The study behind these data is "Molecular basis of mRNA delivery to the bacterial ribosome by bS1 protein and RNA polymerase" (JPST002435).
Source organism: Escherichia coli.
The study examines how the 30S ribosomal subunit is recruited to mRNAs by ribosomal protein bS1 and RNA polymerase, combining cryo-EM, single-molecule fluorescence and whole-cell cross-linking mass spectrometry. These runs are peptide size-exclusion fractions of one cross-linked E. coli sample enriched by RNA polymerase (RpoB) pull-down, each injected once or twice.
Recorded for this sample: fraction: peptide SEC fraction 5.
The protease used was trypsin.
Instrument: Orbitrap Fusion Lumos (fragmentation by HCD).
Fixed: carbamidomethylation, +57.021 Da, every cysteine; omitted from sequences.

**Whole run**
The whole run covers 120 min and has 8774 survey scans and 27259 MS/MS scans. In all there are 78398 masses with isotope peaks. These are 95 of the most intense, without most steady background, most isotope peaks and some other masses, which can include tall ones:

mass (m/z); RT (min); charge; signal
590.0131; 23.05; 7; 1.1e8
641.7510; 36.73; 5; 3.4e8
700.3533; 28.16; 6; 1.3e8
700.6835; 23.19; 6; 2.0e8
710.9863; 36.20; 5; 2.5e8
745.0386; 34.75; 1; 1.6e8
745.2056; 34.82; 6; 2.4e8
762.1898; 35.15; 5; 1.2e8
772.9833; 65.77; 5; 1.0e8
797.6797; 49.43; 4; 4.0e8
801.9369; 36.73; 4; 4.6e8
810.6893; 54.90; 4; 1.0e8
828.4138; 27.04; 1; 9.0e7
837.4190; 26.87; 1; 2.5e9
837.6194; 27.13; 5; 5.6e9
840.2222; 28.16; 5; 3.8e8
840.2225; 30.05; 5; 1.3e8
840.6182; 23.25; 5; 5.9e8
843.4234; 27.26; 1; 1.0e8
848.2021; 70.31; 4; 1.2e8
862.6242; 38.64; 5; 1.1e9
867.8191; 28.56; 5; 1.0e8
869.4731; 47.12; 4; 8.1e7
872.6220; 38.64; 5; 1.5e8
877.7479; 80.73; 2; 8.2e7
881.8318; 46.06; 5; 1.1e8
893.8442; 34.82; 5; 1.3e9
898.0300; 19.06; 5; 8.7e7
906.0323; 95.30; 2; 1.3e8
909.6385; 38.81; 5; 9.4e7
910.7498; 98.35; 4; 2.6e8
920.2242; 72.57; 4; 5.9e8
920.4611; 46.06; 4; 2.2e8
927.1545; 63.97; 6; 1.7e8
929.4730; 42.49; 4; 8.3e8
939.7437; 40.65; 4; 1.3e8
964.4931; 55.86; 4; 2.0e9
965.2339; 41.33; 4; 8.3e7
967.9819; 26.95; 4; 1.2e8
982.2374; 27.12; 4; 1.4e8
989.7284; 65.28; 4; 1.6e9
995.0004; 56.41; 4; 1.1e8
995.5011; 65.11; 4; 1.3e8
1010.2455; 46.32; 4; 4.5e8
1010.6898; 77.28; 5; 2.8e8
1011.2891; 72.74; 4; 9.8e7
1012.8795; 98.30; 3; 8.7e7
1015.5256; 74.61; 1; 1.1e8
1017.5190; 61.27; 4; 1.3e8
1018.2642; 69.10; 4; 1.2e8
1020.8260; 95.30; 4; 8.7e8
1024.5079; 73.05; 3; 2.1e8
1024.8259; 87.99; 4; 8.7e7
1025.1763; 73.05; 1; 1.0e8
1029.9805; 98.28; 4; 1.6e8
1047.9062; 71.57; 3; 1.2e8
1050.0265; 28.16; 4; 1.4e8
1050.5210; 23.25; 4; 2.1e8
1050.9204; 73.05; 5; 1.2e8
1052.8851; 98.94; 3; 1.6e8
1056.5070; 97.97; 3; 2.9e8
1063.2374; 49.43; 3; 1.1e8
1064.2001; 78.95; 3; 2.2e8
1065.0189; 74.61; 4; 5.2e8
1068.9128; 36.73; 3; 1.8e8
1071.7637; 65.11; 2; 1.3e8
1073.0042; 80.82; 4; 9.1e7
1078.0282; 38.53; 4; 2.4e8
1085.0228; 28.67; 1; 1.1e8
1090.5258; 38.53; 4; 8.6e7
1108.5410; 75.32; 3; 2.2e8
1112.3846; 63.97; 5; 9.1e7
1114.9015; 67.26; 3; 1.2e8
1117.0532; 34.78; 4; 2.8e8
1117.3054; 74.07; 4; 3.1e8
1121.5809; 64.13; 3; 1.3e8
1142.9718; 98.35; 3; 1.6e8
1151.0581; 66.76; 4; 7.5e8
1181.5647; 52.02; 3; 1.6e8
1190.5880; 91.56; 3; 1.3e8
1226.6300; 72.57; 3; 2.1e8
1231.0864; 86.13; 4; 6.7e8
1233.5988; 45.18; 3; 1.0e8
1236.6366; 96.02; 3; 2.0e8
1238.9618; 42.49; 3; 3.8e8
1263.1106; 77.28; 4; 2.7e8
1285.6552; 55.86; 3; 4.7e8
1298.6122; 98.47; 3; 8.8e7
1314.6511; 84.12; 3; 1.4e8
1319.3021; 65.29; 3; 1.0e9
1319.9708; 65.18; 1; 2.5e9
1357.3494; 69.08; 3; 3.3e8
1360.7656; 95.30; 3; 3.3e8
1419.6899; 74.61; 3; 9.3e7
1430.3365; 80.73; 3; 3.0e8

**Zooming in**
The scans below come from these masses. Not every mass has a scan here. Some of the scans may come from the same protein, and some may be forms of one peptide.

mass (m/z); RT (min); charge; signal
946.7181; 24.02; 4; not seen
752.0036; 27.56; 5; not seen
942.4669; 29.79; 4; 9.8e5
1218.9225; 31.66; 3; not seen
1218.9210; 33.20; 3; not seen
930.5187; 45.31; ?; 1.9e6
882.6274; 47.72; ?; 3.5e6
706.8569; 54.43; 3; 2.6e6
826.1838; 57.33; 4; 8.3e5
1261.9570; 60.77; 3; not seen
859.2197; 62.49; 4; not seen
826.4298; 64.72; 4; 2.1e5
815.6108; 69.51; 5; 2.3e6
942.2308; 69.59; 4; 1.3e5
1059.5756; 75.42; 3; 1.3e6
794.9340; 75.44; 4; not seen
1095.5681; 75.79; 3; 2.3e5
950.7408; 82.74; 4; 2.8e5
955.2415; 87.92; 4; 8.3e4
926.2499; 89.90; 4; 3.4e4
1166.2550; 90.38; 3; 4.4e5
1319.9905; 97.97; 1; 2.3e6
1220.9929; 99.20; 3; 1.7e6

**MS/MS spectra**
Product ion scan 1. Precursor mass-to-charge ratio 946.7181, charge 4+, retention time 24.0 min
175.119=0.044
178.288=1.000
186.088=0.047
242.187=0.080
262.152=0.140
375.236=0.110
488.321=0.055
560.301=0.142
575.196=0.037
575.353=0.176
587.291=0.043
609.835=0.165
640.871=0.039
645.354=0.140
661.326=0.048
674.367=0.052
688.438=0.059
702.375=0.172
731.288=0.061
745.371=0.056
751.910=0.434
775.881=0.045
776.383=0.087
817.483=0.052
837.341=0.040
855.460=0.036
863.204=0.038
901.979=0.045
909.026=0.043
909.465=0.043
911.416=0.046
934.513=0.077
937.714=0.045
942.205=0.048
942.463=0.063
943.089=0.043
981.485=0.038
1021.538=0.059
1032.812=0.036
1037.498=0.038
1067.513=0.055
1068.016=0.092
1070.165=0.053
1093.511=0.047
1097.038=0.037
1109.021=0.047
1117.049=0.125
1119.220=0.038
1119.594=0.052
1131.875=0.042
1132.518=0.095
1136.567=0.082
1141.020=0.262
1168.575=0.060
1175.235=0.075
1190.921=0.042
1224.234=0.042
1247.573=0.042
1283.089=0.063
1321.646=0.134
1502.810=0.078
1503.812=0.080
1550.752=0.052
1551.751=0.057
Best hit: KALHEANAVGQVAGGVPAMCDGVTQGQDGM[Oxidation]ELSLLSR via the M+1 peak, almost certain
Fragment ions: 175.119 = y1, 186.088 = AN internal, 262.152 = y2, 375.236 = y3, 488.321 = y4, 560.301 = b11^2+, 575.196 = PAMCD internal, 575.353 = y5, 609.835 = b12^2+, 645.354 = b13^2+, 661.326 = y12^2+, 688.438 = y6, 702.375 = b15^2+, 751.910 = b16^2+, 775.881 = y14^2+, 776.383 = y14^2+ isotope, 817.483 = y7, 934.513 = b9, 942.205 = parent-17^4+, 942.463 = parent-17^4+ isotope, 981.485 = b20^2+, 1021.538 = y9, 1067.513 = b22^2+, 1068.016 = b22^2+ isotope, 1070.165 = b32^3+, 1109.021 = y21-64^2+, 1117.049 = b23^2+, 1119.594 = b11, 1136.567 = y10, 1141.020 = y21^2+, 1247.573 = y24^2+, 1283.089 = y25^2+, 1321.646 = y12, 1502.810 = b16, 1503.812 = b16 isotope, 1550.752 = y14, 1551.751 = y14 isotope

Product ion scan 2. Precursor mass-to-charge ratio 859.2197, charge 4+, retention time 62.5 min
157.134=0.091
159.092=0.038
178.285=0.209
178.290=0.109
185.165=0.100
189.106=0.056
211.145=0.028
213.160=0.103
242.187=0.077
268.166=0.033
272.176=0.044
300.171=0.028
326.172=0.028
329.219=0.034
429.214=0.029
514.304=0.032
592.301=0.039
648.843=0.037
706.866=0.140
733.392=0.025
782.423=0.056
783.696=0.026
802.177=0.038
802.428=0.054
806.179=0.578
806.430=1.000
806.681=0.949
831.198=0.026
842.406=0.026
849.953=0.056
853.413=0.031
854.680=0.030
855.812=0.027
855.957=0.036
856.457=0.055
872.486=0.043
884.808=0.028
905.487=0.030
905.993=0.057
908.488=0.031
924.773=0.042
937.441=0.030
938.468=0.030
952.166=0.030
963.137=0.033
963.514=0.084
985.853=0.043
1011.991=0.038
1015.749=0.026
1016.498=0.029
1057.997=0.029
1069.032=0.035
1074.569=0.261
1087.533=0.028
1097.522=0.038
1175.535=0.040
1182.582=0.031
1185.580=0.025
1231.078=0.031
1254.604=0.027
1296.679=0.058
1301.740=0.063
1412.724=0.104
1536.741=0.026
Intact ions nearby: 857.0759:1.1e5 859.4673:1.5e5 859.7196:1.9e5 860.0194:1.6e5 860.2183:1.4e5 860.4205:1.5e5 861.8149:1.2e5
Best hit: IVPGLTMAALSFGHLPAVFVPSGPMASGLPNKEK, about even
Fragment ions: 185.165 = a2, 213.160 = b2, 706.866 = y14^2+, 806.179 = y32^4+, 806.430 = y32^4+ isotope, 806.681 = y32^4+ 2nd isotope, 872.486 = y8, 963.514 = y19^2+, 1074.569 = y10, 1412.724 = y14

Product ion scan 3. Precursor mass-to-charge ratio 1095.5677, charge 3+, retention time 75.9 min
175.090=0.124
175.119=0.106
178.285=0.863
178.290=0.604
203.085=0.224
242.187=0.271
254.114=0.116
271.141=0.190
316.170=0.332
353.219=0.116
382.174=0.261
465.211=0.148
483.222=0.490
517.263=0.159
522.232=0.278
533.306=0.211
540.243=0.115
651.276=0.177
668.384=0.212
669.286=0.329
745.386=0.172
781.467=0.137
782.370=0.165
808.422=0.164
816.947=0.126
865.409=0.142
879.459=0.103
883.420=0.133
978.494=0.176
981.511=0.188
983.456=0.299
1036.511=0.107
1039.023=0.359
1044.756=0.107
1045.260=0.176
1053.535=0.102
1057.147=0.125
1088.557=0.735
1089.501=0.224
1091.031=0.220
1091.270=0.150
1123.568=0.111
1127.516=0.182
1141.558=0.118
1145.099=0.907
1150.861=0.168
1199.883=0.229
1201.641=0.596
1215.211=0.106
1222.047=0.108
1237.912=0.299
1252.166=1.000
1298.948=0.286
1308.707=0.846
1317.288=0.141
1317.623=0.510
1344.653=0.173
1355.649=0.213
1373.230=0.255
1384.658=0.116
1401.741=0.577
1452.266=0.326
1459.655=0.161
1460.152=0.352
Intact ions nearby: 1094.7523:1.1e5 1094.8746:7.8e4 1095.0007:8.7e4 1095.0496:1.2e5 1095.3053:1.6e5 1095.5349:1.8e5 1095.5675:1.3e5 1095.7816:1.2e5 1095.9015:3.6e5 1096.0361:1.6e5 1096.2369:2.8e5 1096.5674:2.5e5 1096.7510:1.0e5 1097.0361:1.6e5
Best hit: VN[Ammonia-loss]GQTGELTLLVDEAELAAREPHIPDLSASR, about even; VNGQ[Ammonia-loss]TGELTLLVDEAELAAREPHIPDLSASR, less likely
Fragment ions (top candidate): 175.119 = y1, 254.114 = b3, 382.174 = b4, 465.211 = b5-18, 483.222 = b5, 522.232 = b6-18, 533.306 = y5, 540.243 = b6, 651.276 = b7-18, 669.286 = b7, 745.386 = y7, 782.370 = b8, 816.947 = y15^2+, 865.409 = b9-18, 883.420 = b9, 978.494 = b10-18, 981.511 = y18^2+, 1039.023 = y19^2+, 1088.557 = y20^2+, 1145.099 = y21^2+, 1201.641 = y22^2+, 1252.166 = y23^2+, 1308.707 = y24^2+, 1373.230 = y25^2+, 1401.741 = y26^2+, 1452.266 = y27^2+

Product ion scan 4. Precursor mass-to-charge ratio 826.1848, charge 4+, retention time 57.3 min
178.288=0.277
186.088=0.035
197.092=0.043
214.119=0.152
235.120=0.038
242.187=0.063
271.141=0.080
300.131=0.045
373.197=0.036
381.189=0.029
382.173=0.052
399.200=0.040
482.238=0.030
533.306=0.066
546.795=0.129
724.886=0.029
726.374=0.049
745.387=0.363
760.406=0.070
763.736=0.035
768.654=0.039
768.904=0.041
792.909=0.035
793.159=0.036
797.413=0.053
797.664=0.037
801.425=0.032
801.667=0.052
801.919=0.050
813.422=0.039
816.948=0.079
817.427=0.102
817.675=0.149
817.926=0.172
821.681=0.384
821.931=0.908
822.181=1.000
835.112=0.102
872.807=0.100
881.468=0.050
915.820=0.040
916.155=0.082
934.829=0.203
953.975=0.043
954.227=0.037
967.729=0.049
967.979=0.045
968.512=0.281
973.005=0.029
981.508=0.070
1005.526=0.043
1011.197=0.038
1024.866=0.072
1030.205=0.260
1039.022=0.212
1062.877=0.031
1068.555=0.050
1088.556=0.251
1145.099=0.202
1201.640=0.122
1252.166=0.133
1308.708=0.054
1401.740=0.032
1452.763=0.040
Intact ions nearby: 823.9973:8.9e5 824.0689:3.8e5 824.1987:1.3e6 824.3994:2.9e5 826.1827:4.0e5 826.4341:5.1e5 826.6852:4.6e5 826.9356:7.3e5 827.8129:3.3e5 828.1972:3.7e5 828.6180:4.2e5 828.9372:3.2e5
Best hit: VNGQTGELTLLVDEAELAAREPHIPDLSASR, almost certain
Fragment ions: 186.088 = GQ internal, 197.092 = b2-17, 214.119 = b2, 235.120 = PH internal, 271.141 = b3, 300.131 = NGQ internal, 373.197 = y7^2+, 381.189 = b4-18, 382.173 = b4-17, 399.200 = b4, 482.238 = b5-18, 533.306 = y5, 546.795 = y10^2+, 724.886 = y13^2+, 745.387 = y7, 760.406 = y14^2+, 763.736 = y21^3+, 801.425 = y22^3+, 816.948 = y15^2+, 821.681 = parent-18^4+, 821.931 = parent-17^4+, 822.181 = parent-17^4+ isotope, 835.112 = y23^3+, 872.807 = y24^3+, 881.468 = y16^2+, 915.820 = y25^3+, 916.155 = y25^3+ isotope, 934.829 = y26^3+, 968.512 = y27^3+, 981.508 = y18^2+, 1011.197 = y28^3+, 1030.205 = y29^3+, 1039.022 = y19^2+, 1088.556 = y20^2+, 1145.099 = y21^2+, 1201.640 = y22^2+, 1252.166 = y23^2+, 1308.708 = y24^2+, 1401.740 = y26^2+

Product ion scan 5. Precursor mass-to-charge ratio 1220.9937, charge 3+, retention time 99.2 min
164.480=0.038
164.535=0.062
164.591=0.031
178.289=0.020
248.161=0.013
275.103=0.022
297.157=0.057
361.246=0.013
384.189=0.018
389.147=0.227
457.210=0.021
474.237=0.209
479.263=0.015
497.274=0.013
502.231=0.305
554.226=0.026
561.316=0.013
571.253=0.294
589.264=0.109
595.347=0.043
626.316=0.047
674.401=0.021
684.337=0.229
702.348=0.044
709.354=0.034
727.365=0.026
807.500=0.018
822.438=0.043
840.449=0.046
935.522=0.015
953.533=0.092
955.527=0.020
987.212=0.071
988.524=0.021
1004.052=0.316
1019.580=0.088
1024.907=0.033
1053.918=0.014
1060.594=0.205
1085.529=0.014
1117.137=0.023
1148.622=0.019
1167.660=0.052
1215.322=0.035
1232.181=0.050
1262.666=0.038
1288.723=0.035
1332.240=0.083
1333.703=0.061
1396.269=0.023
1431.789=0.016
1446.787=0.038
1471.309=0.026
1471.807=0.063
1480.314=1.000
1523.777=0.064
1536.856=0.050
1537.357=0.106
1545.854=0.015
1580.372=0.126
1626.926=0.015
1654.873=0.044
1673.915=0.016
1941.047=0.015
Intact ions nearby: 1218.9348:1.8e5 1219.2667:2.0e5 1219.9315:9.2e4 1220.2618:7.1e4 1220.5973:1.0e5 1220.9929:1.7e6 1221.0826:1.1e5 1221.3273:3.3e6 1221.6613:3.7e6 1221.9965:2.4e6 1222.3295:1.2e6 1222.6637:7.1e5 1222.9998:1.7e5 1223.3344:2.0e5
Best hit: [Gln->pyro-Glu]-QYNISLPAQSLETLIPHVQVIANEPDLVSFLTK, almost certain
Fragment ions: 248.161 = y2, 275.103 = b2, 297.157 = PAQ internal, 361.246 = y3, 384.189 = PAQS internal, 389.147 = b3, 474.237 = a4, 497.274 = PAQSL internal, 502.231 = b4, 561.316 = PHVQV internal, 571.253 = b5-18, 589.264 = b5, 595.347 = y5, 626.316 = PAQSLE internal, 674.401 = PHVQVI internal, 684.337 = b6-18, 702.348 = b6, 807.500 = y7, 955.527 = y17^2+, 1004.052 = y18^2+, 1019.580 = y9, 1060.594 = y19^2+, 1085.529 = b10, 1117.137 = y20^2+, 1148.622 = y10, 1167.660 = y21^2+, 1215.322 = parent-17^3+, 1232.181 = y22^2+, 1262.666 = y11, 1288.723 = y23^2+, 1332.240 = y24^2+, 1333.703 = y12, 1396.269 = y25^2+, 1431.789 = y26^2+, 1446.787 = y13, 1471.309 = y27-18^2+, 1471.807 = y27-17^2+, 1480.314 = y27^2+, 1523.777 = b14-18, 1536.856 = y28^2+, 1537.357 = y28^2+ isotope, 1545.854 = y14, 1580.372 = y29^2+, 1654.873 = b15, 1673.915 = y15

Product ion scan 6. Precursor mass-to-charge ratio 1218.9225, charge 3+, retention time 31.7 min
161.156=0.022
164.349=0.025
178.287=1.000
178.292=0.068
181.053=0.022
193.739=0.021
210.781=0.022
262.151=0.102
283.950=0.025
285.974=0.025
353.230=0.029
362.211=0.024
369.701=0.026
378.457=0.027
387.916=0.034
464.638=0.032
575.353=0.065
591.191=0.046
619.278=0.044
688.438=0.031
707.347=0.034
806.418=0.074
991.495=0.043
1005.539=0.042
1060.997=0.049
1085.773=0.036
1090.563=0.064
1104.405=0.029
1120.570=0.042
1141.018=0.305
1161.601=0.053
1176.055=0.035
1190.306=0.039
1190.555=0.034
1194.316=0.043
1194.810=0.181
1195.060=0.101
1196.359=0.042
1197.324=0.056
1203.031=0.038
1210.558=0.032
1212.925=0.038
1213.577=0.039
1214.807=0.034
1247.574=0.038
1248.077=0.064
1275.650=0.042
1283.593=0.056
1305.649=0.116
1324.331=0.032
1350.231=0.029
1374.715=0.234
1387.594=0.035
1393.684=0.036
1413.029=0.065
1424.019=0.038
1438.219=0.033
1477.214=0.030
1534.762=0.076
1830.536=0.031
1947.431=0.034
Best hit: ALHEANAVGQVAGGVPAM[Oxidation]CDGVTQGQDGMELSLLSR, highly likely
Fragment ions: 262.151 = y2, 575.353 = y5, 591.191 = PAM[Oxidation]CD internal, 688.438 = y6, 707.347 = b7, 806.418 = b8, 991.495 = b10, 1005.539 = y9, 1060.997 = b22^2+, 1090.563 = b11, 1120.570 = y10, 1141.018 = y21^2+, 1161.601 = b12, 1190.555 = y22^2+, 1195.060 = b25-18^2+, 1210.558 = y23-17^2+, 1247.574 = y24^2+, 1248.077 = y24^2+ isotope, 1275.650 = b14, 1305.649 = y12, 1374.715 = b15, 1534.762 = y14

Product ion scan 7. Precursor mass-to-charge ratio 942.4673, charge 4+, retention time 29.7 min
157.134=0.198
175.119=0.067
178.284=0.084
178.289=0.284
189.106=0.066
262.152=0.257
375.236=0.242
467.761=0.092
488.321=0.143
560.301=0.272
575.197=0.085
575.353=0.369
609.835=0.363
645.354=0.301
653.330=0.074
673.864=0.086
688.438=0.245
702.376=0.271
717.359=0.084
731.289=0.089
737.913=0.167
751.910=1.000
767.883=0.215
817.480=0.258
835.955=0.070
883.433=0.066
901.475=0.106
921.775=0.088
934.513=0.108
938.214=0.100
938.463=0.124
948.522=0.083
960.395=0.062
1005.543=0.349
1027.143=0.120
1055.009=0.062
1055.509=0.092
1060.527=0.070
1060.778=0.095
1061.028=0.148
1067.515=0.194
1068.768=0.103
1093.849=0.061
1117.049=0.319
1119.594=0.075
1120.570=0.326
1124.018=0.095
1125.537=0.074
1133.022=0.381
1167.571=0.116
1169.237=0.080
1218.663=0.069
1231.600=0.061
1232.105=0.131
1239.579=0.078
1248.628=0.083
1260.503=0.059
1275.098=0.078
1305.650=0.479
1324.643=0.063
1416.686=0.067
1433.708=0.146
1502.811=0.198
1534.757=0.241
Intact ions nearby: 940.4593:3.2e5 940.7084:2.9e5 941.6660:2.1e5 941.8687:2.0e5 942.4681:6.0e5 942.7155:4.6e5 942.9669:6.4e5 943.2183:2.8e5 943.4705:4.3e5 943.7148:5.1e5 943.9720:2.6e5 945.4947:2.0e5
Relative to scan 6, this peptide measures about 112.09 Da heavier. The peaks in common include scan 6's y2, y5, y6, y9, y10, y12 and y14. Shifted by that mass, divided by the ion's charge: scan 6's b22^2+ to 1117.049 (b23^2+ here).
Best hit: KALHEANAVGQVAGGVPAMCDGVTQGQDGMELSLLSR, almost certain
Fragment ions: 175.119 = y1, 262.152 = y2, 375.236 = y3, 467.761 = b9^2+, 488.321 = y4, 560.301 = b11^2+, 575.197 = PAMCD internal, 575.353 = y5, 609.835 = b12^2+, 645.354 = b13^2+, 653.330 = y12^2+, 673.864 = b14^2+, 688.438 = y6, 702.376 = b15^2+, 717.359 = y13^2+, 751.910 = b16^2+, 767.883 = y14^2+, 817.480 = y7, 835.955 = b18^2+, 901.475 = b19^2+, 934.513 = b9, 938.214 = parent-17^4+, 938.463 = parent-17^4+ isotope, 948.522 = y8, 1005.543 = y9, 1027.143 = b31^3+, 1067.515 = b22^2+, 1093.849 = b33^3+, 1117.049 = b23^2+, 1119.594 = b11, 1120.570 = y10, 1124.018 = y21-18^2+, 1133.022 = y21^2+, 1167.571 = b24^2+, 1169.237 = b35^3+, 1218.663 = b12, 1231.600 = b25^2+, 1232.105 = b25^2+ isotope, 1239.579 = y24^2+, 1248.628 = y11, 1275.098 = y25^2+, 1305.650 = y12, 1324.643 = y26^2+, 1416.686 = y13-17, 1433.708 = y13, 1502.811 = b16, 1534.757 = y14

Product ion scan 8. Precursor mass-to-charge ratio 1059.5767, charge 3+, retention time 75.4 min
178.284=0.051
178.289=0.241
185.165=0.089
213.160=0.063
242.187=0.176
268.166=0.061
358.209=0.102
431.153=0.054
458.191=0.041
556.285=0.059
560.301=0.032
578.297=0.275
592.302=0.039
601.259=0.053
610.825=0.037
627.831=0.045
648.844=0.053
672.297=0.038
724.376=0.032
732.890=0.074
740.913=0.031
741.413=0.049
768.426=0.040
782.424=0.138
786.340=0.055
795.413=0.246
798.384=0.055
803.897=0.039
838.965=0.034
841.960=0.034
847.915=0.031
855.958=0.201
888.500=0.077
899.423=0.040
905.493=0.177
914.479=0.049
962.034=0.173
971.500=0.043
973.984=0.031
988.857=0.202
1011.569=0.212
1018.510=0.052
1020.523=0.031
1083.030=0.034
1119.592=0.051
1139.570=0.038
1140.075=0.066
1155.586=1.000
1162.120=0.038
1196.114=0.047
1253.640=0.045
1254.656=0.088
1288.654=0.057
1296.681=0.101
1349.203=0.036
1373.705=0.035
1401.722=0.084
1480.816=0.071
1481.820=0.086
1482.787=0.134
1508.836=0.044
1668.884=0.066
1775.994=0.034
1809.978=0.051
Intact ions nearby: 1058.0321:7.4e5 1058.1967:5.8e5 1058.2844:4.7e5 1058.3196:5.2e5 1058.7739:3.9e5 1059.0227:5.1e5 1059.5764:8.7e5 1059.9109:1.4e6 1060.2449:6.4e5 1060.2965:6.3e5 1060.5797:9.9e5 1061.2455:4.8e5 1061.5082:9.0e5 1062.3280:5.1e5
Best hit: IVPGLTMAALSFGHLPAVFVPSGPMASGLPNK, highly likely
Fragment ions: 185.165 = a2, 213.160 = b2, 268.166 = PGL internal, 358.209 = y3, 578.297 = y12^2+, 627.831 = y13^2+, 838.965 = b17^2+, 888.500 = b18^2+, 914.479 = y9, 962.034 = b19^2+, 971.500 = y10, 988.857 = y30^3+, 1011.569 = b20^2+, 1155.586 = y12, 1162.120 = y23^2+, 1254.656 = y13, 1349.203 = y27^2+, 1401.722 = y14, 1482.787 = y30^2+, 1508.836 = b15, 1668.884 = y17, 1775.994 = b18

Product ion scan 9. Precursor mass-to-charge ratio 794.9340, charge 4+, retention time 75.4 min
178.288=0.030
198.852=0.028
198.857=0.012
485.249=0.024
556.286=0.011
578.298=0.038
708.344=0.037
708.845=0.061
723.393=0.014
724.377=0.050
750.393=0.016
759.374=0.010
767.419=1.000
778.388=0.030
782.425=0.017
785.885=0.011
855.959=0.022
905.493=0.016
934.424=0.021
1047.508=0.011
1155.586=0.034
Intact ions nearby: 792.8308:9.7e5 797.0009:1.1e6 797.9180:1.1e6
Best hit: IVPGLTMAALSFGHLPAVFVPSGPMASGLPNK, about even
Fragment ions: 578.298 = y12^2+, 1155.586 = y12

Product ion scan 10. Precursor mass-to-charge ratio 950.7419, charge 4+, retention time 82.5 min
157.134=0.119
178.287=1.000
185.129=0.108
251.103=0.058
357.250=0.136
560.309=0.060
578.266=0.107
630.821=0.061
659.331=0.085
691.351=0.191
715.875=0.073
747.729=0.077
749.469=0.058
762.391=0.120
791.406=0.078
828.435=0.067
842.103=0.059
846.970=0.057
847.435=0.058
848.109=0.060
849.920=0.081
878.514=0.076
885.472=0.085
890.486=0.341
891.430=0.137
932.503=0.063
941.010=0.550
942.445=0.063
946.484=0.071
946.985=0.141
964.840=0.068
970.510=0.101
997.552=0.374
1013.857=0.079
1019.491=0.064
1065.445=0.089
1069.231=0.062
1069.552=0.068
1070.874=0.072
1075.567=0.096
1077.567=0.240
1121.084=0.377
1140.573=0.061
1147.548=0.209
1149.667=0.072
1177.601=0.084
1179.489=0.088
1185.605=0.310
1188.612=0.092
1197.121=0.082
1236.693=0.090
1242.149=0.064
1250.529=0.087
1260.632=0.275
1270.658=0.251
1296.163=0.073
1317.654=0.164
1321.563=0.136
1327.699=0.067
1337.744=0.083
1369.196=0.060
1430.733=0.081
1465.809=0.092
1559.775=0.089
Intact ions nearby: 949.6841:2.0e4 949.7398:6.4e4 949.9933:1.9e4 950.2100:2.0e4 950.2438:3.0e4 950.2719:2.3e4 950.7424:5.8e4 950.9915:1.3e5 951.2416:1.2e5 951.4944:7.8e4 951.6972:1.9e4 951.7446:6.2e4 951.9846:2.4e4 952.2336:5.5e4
Best hit: ALMDFLAEQQIGIESCLTSNIQTSTVAELAAHPLK, almost certain
Fragment ions: 157.134 = a2, 185.129 = b2, 357.250 = y3, 578.266 = b5, 691.351 = b6, 747.729 = y21^3+, 749.469 = y7, 762.391 = b7, 828.435 = y23^3+, 846.970 = y16^2+, 847.435 = y24^3+, 878.514 = y8, 890.486 = y17^2+, 891.430 = b8, 941.010 = y18^2+, 946.484 = parent-17^4+, 970.510 = y27^3+, 997.552 = y19^2+, 1019.491 = b9, 1077.567 = y20^2+, 1121.084 = y21^2+, 1147.548 = b10, 1149.667 = y11, 1185.605 = y22^2+, 1236.693 = y12, 1242.149 = y23^2+, 1260.632 = b11, 1270.658 = y24^2+, 1317.654 = b12, 1337.744 = y13, 1430.733 = b13, 1465.809 = y14, 1559.775 = b14

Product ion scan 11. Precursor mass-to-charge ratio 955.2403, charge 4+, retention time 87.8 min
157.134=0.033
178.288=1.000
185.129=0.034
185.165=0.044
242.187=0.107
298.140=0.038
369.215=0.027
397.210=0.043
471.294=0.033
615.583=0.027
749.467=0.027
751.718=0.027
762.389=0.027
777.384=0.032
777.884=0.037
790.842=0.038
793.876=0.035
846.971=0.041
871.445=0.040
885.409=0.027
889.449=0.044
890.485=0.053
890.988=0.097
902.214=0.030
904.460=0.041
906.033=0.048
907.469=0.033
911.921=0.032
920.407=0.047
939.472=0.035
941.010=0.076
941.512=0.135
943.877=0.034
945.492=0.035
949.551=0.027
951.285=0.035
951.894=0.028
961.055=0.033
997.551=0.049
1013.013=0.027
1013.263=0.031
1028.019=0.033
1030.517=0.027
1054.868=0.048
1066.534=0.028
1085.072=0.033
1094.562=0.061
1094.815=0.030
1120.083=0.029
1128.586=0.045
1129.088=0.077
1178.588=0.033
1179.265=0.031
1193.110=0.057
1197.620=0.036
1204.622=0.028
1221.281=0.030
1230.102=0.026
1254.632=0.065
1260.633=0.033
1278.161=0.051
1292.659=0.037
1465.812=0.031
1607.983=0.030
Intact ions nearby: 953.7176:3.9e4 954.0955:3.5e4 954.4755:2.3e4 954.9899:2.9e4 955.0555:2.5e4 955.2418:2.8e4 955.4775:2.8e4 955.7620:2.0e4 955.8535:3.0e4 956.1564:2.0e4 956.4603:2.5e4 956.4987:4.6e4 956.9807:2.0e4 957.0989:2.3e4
Best hit: ALM[Oxidation]DFLAEQQIGIESCLTSNIQTSTVAELAAHPLK via the M+2 peak, about even
Fragment ions: 157.134 = a2, 185.129 = b2, 242.187 = y2-18, 749.467 = y7, 846.971 = y16^2+, 890.485 = y17^2+, 890.988 = y17^2+ isotope, 941.010 = y18^2+, 941.512 = y18^2+ isotope, 949.551 = y9, 997.551 = y19^2+, 1465.812 = y14

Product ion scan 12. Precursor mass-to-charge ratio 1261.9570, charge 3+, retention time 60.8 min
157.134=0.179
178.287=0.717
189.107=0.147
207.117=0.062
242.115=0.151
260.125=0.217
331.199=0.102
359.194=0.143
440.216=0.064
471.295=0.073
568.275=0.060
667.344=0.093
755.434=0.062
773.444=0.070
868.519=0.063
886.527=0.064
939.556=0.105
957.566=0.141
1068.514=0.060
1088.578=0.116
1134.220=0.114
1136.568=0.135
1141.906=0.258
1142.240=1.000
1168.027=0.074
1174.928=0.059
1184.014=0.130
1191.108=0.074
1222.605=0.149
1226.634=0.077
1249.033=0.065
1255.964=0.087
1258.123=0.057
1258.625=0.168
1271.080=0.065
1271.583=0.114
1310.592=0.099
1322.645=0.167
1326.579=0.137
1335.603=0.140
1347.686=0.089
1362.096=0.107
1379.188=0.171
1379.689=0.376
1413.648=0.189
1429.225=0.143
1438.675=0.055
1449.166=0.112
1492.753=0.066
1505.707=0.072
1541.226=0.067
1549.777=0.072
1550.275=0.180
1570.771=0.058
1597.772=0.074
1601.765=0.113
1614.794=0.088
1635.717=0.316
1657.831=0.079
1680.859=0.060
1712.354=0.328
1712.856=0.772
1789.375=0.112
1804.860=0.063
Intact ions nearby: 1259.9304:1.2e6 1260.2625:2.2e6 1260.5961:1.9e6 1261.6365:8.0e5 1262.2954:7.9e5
Best hit: TSAVPVEN[Deamidated]QVIEAPAVVFESQHDVM[Oxidation]PAFEAGLLDR via the M+1 peak, highly likely
Fragment ions: 242.115 = b3-18, 260.125 = b3, 331.199 = a4, 359.194 = b4, 1088.578 = y10, 1222.605 = y22^2+, 1255.964 = parent-17^3+, 1258.123 = y23^2+, 1258.625 = y23^2+ isotope, 1322.645 = y24^2+, 1379.188 = y25^2+, 1379.689 = y25^2+ isotope, 1492.753 = y27^2+, 1550.275 = y28^2+, 1614.794 = y29^2+, 1680.859 = y31-64^2+, 1712.856 = y31^2+, 1789.375 = y33-17^2+

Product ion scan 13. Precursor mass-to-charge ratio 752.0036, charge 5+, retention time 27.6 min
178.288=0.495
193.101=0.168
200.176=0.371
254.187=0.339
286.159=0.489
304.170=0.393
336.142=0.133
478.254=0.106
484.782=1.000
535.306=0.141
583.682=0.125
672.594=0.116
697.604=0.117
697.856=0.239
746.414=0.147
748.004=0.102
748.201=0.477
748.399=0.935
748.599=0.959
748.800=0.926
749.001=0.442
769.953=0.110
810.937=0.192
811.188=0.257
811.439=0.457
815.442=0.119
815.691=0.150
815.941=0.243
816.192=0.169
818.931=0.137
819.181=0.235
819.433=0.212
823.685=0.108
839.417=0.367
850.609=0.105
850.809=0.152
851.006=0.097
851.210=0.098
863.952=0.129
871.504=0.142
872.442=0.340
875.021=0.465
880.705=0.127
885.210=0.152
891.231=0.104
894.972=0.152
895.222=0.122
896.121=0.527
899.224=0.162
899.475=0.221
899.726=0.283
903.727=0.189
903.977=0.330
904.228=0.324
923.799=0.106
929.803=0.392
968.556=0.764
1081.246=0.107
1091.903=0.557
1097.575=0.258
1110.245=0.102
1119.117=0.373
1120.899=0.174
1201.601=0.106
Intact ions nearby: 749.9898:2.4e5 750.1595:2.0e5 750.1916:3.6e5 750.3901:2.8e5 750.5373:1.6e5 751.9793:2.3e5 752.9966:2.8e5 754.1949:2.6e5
Best hit: WVLASRPHGAPVPENFRLEEDDVATPGEGQVLLR via the M+1 peak, about even; WVLASRPHGAPVPEN[Deamidated]FRLEEDDVATPGEGQVLLR, less likely
Fragment ions (top candidate): 286.159 = b2, 478.254 = SRPH internal, 484.782 = y9^2+, 535.306 = y10^2+, 839.417 = b22^3+, 871.504 = y8, 872.442 = b23^3+, 896.121 = b24^3+, 929.803 = b25^3+, 968.556 = y9

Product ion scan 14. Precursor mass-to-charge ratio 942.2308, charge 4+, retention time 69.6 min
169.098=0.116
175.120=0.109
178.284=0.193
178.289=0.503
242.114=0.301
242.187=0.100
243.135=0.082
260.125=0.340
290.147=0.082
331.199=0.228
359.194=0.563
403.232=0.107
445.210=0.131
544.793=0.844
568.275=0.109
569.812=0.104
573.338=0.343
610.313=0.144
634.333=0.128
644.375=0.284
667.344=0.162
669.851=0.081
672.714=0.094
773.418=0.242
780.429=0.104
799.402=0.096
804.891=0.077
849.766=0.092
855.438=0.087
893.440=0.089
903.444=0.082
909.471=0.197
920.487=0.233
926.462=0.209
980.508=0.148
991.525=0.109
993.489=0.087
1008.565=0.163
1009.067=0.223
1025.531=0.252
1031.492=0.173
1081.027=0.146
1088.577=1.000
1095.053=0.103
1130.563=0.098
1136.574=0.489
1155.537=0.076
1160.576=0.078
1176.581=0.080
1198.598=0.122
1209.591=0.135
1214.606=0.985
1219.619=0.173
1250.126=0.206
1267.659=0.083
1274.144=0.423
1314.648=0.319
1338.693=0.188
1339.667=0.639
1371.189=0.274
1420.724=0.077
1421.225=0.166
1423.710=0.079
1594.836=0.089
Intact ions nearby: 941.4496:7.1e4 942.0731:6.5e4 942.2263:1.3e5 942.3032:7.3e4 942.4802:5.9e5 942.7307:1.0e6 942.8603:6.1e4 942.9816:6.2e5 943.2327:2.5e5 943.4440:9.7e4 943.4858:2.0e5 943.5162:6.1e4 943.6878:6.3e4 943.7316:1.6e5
Best hit: TSAVPVENQVIEAPAVVFESQHDVMPAFEAGLLDR, almost certain
Fragment ions: 169.098 = AP internal, 175.120 = y1, 242.114 = b3-18, 243.135 = IE internal, 260.125 = b3, 290.147 = y2, 331.199 = a4, 359.194 = b4, 403.232 = y3, 445.210 = PAFE internal, 544.793 = y10^2+, 568.275 = PVENQ internal, 573.338 = y5, 610.313 = y11^2+, 644.375 = y6, 667.344 = PVENQV internal, 773.418 = y7, 893.440 = y16^2+, 920.487 = y8, 926.462 = b9, 991.525 = y9, 1025.531 = b10, 1031.492 = y18^2+, 1081.027 = y19^2+, 1088.577 = y10, 1130.563 = y20^2+, 1136.574 = y31^3+, 1214.606 = y22^2+, 1219.619 = y11, 1250.126 = y23^2+, 1267.659 = b12, 1274.144 = b24^2+, 1314.648 = y24^2+, 1338.693 = b13, 1339.667 = b25^2+, 1371.189 = y25^2+, 1420.724 = y26^2+, 1421.225 = y26^2+ isotope, 1423.710 = b27^2+

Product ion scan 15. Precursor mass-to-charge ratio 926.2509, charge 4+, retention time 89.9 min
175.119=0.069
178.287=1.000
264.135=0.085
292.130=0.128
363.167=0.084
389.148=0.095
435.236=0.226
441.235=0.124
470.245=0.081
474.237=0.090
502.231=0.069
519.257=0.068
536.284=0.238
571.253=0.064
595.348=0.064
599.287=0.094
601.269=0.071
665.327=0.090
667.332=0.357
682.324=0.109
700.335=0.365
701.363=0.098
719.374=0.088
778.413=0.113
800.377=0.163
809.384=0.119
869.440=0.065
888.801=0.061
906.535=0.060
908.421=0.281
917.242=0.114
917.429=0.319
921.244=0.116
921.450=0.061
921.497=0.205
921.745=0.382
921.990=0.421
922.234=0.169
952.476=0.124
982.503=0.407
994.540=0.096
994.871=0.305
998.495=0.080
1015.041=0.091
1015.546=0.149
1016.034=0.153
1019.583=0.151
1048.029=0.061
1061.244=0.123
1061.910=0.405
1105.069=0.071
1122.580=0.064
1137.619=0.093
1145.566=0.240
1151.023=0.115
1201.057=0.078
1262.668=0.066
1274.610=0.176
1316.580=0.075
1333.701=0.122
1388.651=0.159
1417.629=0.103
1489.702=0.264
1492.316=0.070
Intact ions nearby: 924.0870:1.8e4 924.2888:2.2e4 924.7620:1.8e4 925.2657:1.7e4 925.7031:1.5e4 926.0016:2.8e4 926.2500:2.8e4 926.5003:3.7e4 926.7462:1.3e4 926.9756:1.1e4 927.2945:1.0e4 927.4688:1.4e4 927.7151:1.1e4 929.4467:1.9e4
Best hit: no peptide assigned

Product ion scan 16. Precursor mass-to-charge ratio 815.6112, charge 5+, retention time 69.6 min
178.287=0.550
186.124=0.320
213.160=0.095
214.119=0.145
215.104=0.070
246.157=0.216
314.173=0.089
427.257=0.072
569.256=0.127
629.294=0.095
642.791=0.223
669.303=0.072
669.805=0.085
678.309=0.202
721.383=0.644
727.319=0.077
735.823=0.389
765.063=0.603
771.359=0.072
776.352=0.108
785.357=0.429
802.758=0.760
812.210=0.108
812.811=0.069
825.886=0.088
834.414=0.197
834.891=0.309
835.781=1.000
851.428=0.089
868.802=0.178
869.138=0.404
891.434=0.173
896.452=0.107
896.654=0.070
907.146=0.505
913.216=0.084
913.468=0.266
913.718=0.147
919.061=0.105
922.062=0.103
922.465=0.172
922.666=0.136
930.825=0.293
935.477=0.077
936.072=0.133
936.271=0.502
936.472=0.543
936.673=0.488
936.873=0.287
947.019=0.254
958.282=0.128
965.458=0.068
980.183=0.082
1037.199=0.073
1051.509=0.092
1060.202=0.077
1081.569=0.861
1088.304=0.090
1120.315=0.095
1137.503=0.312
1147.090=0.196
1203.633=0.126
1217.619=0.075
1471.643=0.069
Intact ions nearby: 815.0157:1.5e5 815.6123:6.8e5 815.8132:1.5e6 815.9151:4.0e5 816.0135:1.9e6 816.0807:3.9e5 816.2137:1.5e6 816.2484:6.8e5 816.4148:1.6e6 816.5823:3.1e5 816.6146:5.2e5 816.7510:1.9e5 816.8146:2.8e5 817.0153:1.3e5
Best hit: ATPHINAEMGDFADVVLMPGDPLRAKYIAETFLEDAR, highly likely
Fragment ions: 213.160 = VL internal, 215.104 = DV internal, 246.157 = y2, 314.173 = DVV internal, 427.257 = DVVL internal, 569.256 = b11^2+, 642.791 = b12^2+, 669.303 = b13-18^2+, 669.805 = b13-18^2+ isotope, 678.309 = b13^2+, 721.383 = y19^3+, 735.823 = b14^2+, 765.063 = y20^3+, 776.352 = b15-18^2+, 785.357 = b15^2+, 802.758 = y21^3+, 812.210 = parent-17^5+, 825.886 = b16-18^2+, 834.414 = b8, 834.891 = b16^2+, 835.781 = y22^3+, 851.428 = y7, 868.802 = y23^3+, 869.138 = y23^3+ isotope, 891.434 = b17^2+, 907.146 = y24^3+, 930.825 = y25^3+, 947.019 = y16^2+, 965.458 = b9, 1037.199 = y28^3+, 1051.509 = y9, 1081.569 = y19^2+, 1137.503 = b11, 1147.090 = y20^2+, 1203.633 = y21^2+

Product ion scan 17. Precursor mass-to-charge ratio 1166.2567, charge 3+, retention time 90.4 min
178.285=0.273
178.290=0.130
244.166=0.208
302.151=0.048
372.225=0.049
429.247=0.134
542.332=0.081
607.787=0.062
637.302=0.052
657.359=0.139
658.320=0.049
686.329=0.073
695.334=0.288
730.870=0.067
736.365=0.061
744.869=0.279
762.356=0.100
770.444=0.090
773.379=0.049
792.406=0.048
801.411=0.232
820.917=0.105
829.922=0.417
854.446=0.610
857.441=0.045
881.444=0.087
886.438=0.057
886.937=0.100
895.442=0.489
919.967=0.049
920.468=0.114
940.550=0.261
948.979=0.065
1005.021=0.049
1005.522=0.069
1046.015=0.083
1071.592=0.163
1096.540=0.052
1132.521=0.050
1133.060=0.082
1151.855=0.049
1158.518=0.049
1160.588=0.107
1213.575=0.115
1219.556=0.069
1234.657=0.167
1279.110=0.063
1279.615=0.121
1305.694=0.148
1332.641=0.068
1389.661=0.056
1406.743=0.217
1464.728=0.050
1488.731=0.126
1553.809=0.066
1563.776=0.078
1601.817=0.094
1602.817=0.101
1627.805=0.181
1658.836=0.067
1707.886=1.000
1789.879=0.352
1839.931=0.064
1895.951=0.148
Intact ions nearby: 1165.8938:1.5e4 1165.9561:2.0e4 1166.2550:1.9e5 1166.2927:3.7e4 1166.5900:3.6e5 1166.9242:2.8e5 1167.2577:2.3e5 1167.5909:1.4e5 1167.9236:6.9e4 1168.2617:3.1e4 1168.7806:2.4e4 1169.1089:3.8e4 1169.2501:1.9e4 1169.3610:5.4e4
Best hit: LGDHPQNPSWSLGVLGMPGFTAYMGLLDIGQPK, almost certain
Fragment ions: 244.166 = y2, 302.151 = PGF internal, 372.225 = y3, 429.247 = y4, 542.332 = y5, 637.302 = PGFTAY internal, 657.359 = y6, 686.329 = b13-18^2+, 695.334 = b13^2+, 744.869 = b14^2+, 762.356 = b7, 770.444 = y7, 792.406 = b15-18^2+, 801.411 = b15^2+, 820.917 = b16-18^2+, 829.922 = b16^2+, 854.446 = y16^2+, 886.438 = b17-18^2+, 886.937 = b17-17^2+, 895.442 = b17^2+, 919.967 = y17^2+, 940.550 = y9, 1005.021 = y19^2+, 1005.522 = y19^2+ isotope, 1046.015 = b20^2+, 1071.592 = y10, 1096.540 = b21^2+, 1132.521 = b10, 1160.588 = parent-17^3+, 1219.556 = b11, 1234.657 = y11, 1279.110 = b24^2+, 1279.615 = b24^2+ isotope, 1305.694 = y12, 1332.641 = b12, 1389.661 = b13, 1406.743 = y13, 1488.731 = b14, 1553.809 = y14, 1601.817 = b15, 1602.817 = b15 isotope, 1658.836 = b16, 1707.886 = y16, 1789.879 = b17, 1895.951 = y18

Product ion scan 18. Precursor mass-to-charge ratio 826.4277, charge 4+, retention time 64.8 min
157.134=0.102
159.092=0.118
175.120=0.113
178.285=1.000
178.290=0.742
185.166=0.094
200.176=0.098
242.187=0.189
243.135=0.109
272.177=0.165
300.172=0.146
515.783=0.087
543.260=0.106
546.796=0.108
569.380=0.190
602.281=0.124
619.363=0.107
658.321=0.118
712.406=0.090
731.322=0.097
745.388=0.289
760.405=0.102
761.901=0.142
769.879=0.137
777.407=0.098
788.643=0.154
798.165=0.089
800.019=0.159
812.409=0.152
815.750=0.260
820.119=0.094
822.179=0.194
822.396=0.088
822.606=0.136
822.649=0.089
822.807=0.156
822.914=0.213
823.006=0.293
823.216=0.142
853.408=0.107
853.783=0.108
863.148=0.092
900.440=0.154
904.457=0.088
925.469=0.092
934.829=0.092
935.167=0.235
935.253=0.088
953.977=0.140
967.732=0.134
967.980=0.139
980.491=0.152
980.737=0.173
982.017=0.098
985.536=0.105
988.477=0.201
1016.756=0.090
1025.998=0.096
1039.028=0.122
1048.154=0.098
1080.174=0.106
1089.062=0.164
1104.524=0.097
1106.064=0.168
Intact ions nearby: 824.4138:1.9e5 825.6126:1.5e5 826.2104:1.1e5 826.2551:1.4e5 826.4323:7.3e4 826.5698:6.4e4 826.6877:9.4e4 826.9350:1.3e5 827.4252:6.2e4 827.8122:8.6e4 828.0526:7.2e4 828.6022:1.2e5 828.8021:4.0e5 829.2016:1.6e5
Best hit: VN[Deamidated]GQTGELTLLVDEAELAAREPHIPDLSASR, less likely
Fragment ions: 175.120 = y1, 546.796 = y10^2+, 745.388 = y7, 760.405 = y14^2+, 815.750 = b23^3+, 822.179 = parent-17^4+, 934.829 = y26^3+, 935.167 = y26^3+ isotope, 1039.028 = y19^2+, 1106.064 = b21^2+

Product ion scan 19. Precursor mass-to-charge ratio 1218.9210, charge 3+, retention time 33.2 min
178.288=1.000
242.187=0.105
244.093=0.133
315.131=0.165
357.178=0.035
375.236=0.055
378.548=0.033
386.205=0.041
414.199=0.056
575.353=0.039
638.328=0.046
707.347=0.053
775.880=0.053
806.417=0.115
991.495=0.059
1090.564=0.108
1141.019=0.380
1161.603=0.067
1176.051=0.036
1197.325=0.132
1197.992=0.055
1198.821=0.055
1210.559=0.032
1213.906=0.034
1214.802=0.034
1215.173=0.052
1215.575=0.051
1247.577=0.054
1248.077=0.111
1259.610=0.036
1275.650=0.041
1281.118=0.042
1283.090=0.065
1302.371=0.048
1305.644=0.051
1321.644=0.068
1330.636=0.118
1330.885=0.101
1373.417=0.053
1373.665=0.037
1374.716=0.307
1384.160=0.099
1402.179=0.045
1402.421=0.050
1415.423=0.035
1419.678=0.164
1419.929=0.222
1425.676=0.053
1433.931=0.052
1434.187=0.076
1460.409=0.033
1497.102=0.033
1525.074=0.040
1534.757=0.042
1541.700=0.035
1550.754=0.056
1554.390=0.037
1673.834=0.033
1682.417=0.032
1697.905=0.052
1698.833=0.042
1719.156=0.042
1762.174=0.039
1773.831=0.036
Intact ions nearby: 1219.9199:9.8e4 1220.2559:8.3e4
The same precursor as scan 6, but 2 min later. A modification may sit on another residue here, which would move the fragments between the two sites. Recurring here: scan 6's b10, b11, b12, b14, b15, y5, y21^2+ and y24^2+.
Best hit: ALHEANAVGQVAGGVPAMCDGVTQGQDGM[Oxidation]ELSLLSR, highly likely; ALHEANAVGQVAGGVPAM[Oxidation]CDGVTQGQDGMELSLLSR, less likely
Fragment ions (top candidate): 315.131 = EAN internal, 375.236 = y3, 386.205 = GVTQ internal, 575.353 = y5, 638.328 = b14^2+, 707.347 = b7, 775.880 = y14^2+, 806.417 = b8, 991.495 = b10, 1090.564 = b11, 1141.019 = y21^2+, 1161.603 = b12, 1210.559 = y23-17^2+, 1215.575 = y24-64^2+, 1247.577 = y24^2+, 1248.077 = y24^2+ isotope, 1275.650 = b14, 1283.090 = y25^2+, 1321.644 = y12, 1374.716 = b15, 1550.754 = y14, 1673.834 = b18

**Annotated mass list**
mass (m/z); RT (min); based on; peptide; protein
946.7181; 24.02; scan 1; KALHEANAVGQVAGGVPAMCDGVTQGQDGM[Oxidation]ELSLLSR via the M+1 peak; edd
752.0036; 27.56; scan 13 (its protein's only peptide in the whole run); WVLASRPHGAPVPENFRLEEDDVATPGEGQVLLR via the M+1 peak (uncertain); curA, if the peptide is right (rests on one peptide)
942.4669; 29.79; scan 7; KALHEANAVGQVAGGVPAMCDGVTQGQDGMELSLLSR; edd
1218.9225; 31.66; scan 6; ALHEANAVGQVAGGVPAM[Oxidation]CDGVTQGQDGMELSLLSR; edd
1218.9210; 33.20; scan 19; ALHEANAVGQVAGGVPAMCDGVTQGQDGM[Oxidation]ELSLLSR (site uncertain); edd
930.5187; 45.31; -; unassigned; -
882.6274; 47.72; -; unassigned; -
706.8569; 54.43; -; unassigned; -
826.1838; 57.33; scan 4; VNGQTGELTLLVDEAELAAREPHIPDLSASR; edd
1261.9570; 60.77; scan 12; TSAVPVEN[Deamidated]QVIEAPAVVFESQHDVM[Oxidation]PAFEAGLLDR via the M+1 peak; edd
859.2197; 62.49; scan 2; IVPGLTMAALSFGHLPAVFVPSGPMASGLPNKEK (uncertain); edd, if the peptide is right
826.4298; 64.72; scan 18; VN[Deamidated]GQTGELTLLVDEAELAAREPHIPDLSASR (only a guess); edd, if the peptide is right
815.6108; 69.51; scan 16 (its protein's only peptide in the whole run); ATPHINAEMGDFADVVLMPGDPLRAKYIAETFLEDAR; deoD (rests on one peptide)
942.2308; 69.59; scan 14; TSAVPVENQVIEAPAVVFESQHDVMPAFEAGLLDR; edd
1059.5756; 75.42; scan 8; IVPGLTMAALSFGHLPAVFVPSGPMASGLPNK; edd
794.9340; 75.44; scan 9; IVPGLTMAALSFGHLPAVFVPSGPMASGLPNK (uncertain); edd, if the peptide is right
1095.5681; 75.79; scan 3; VN[Ammonia-loss]GQTGELTLLVDEAELAAREPHIPDLSASR (only a guess); edd, if the peptide is right
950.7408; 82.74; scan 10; ALMDFLAEQQIGIESCLTSNIQTSTVAELAAHPLK; add
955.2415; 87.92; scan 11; ALM[Oxidation]DFLAEQQIGIESCLTSNIQTSTVAELAAHPLK via the M+2 peak (uncertain); add, if the peptide is right
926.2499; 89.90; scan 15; unassigned; -
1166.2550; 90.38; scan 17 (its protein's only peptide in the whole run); LGDHPQNPSWSLGVLGMPGFTAYMGLLDIGQPK; curA (rests on one peptide)
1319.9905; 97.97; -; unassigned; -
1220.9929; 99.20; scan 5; [Gln->pyro-Glu]-QYNISLPAQSLETLIPHVQVIANEPDLVSFLTK; add

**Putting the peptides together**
- Scans 1, 4, 6, 7, 8, 12, 14 and 19: 5 peptides of Phosphogluconate dehydratase (edd, P0ADF7). These scans cover residues 93-129, 157-188, 434-468 and 546-576 of its 603 residues. Scans 2, 3, 9 and 18 may belong here too.
- Scans 5 and 10: 2 peptides of Adenosine deaminase (add, Q8X661). These scans cover residues 30-62 and 230-264 of its 333 residues. Scan 11 may belong here too.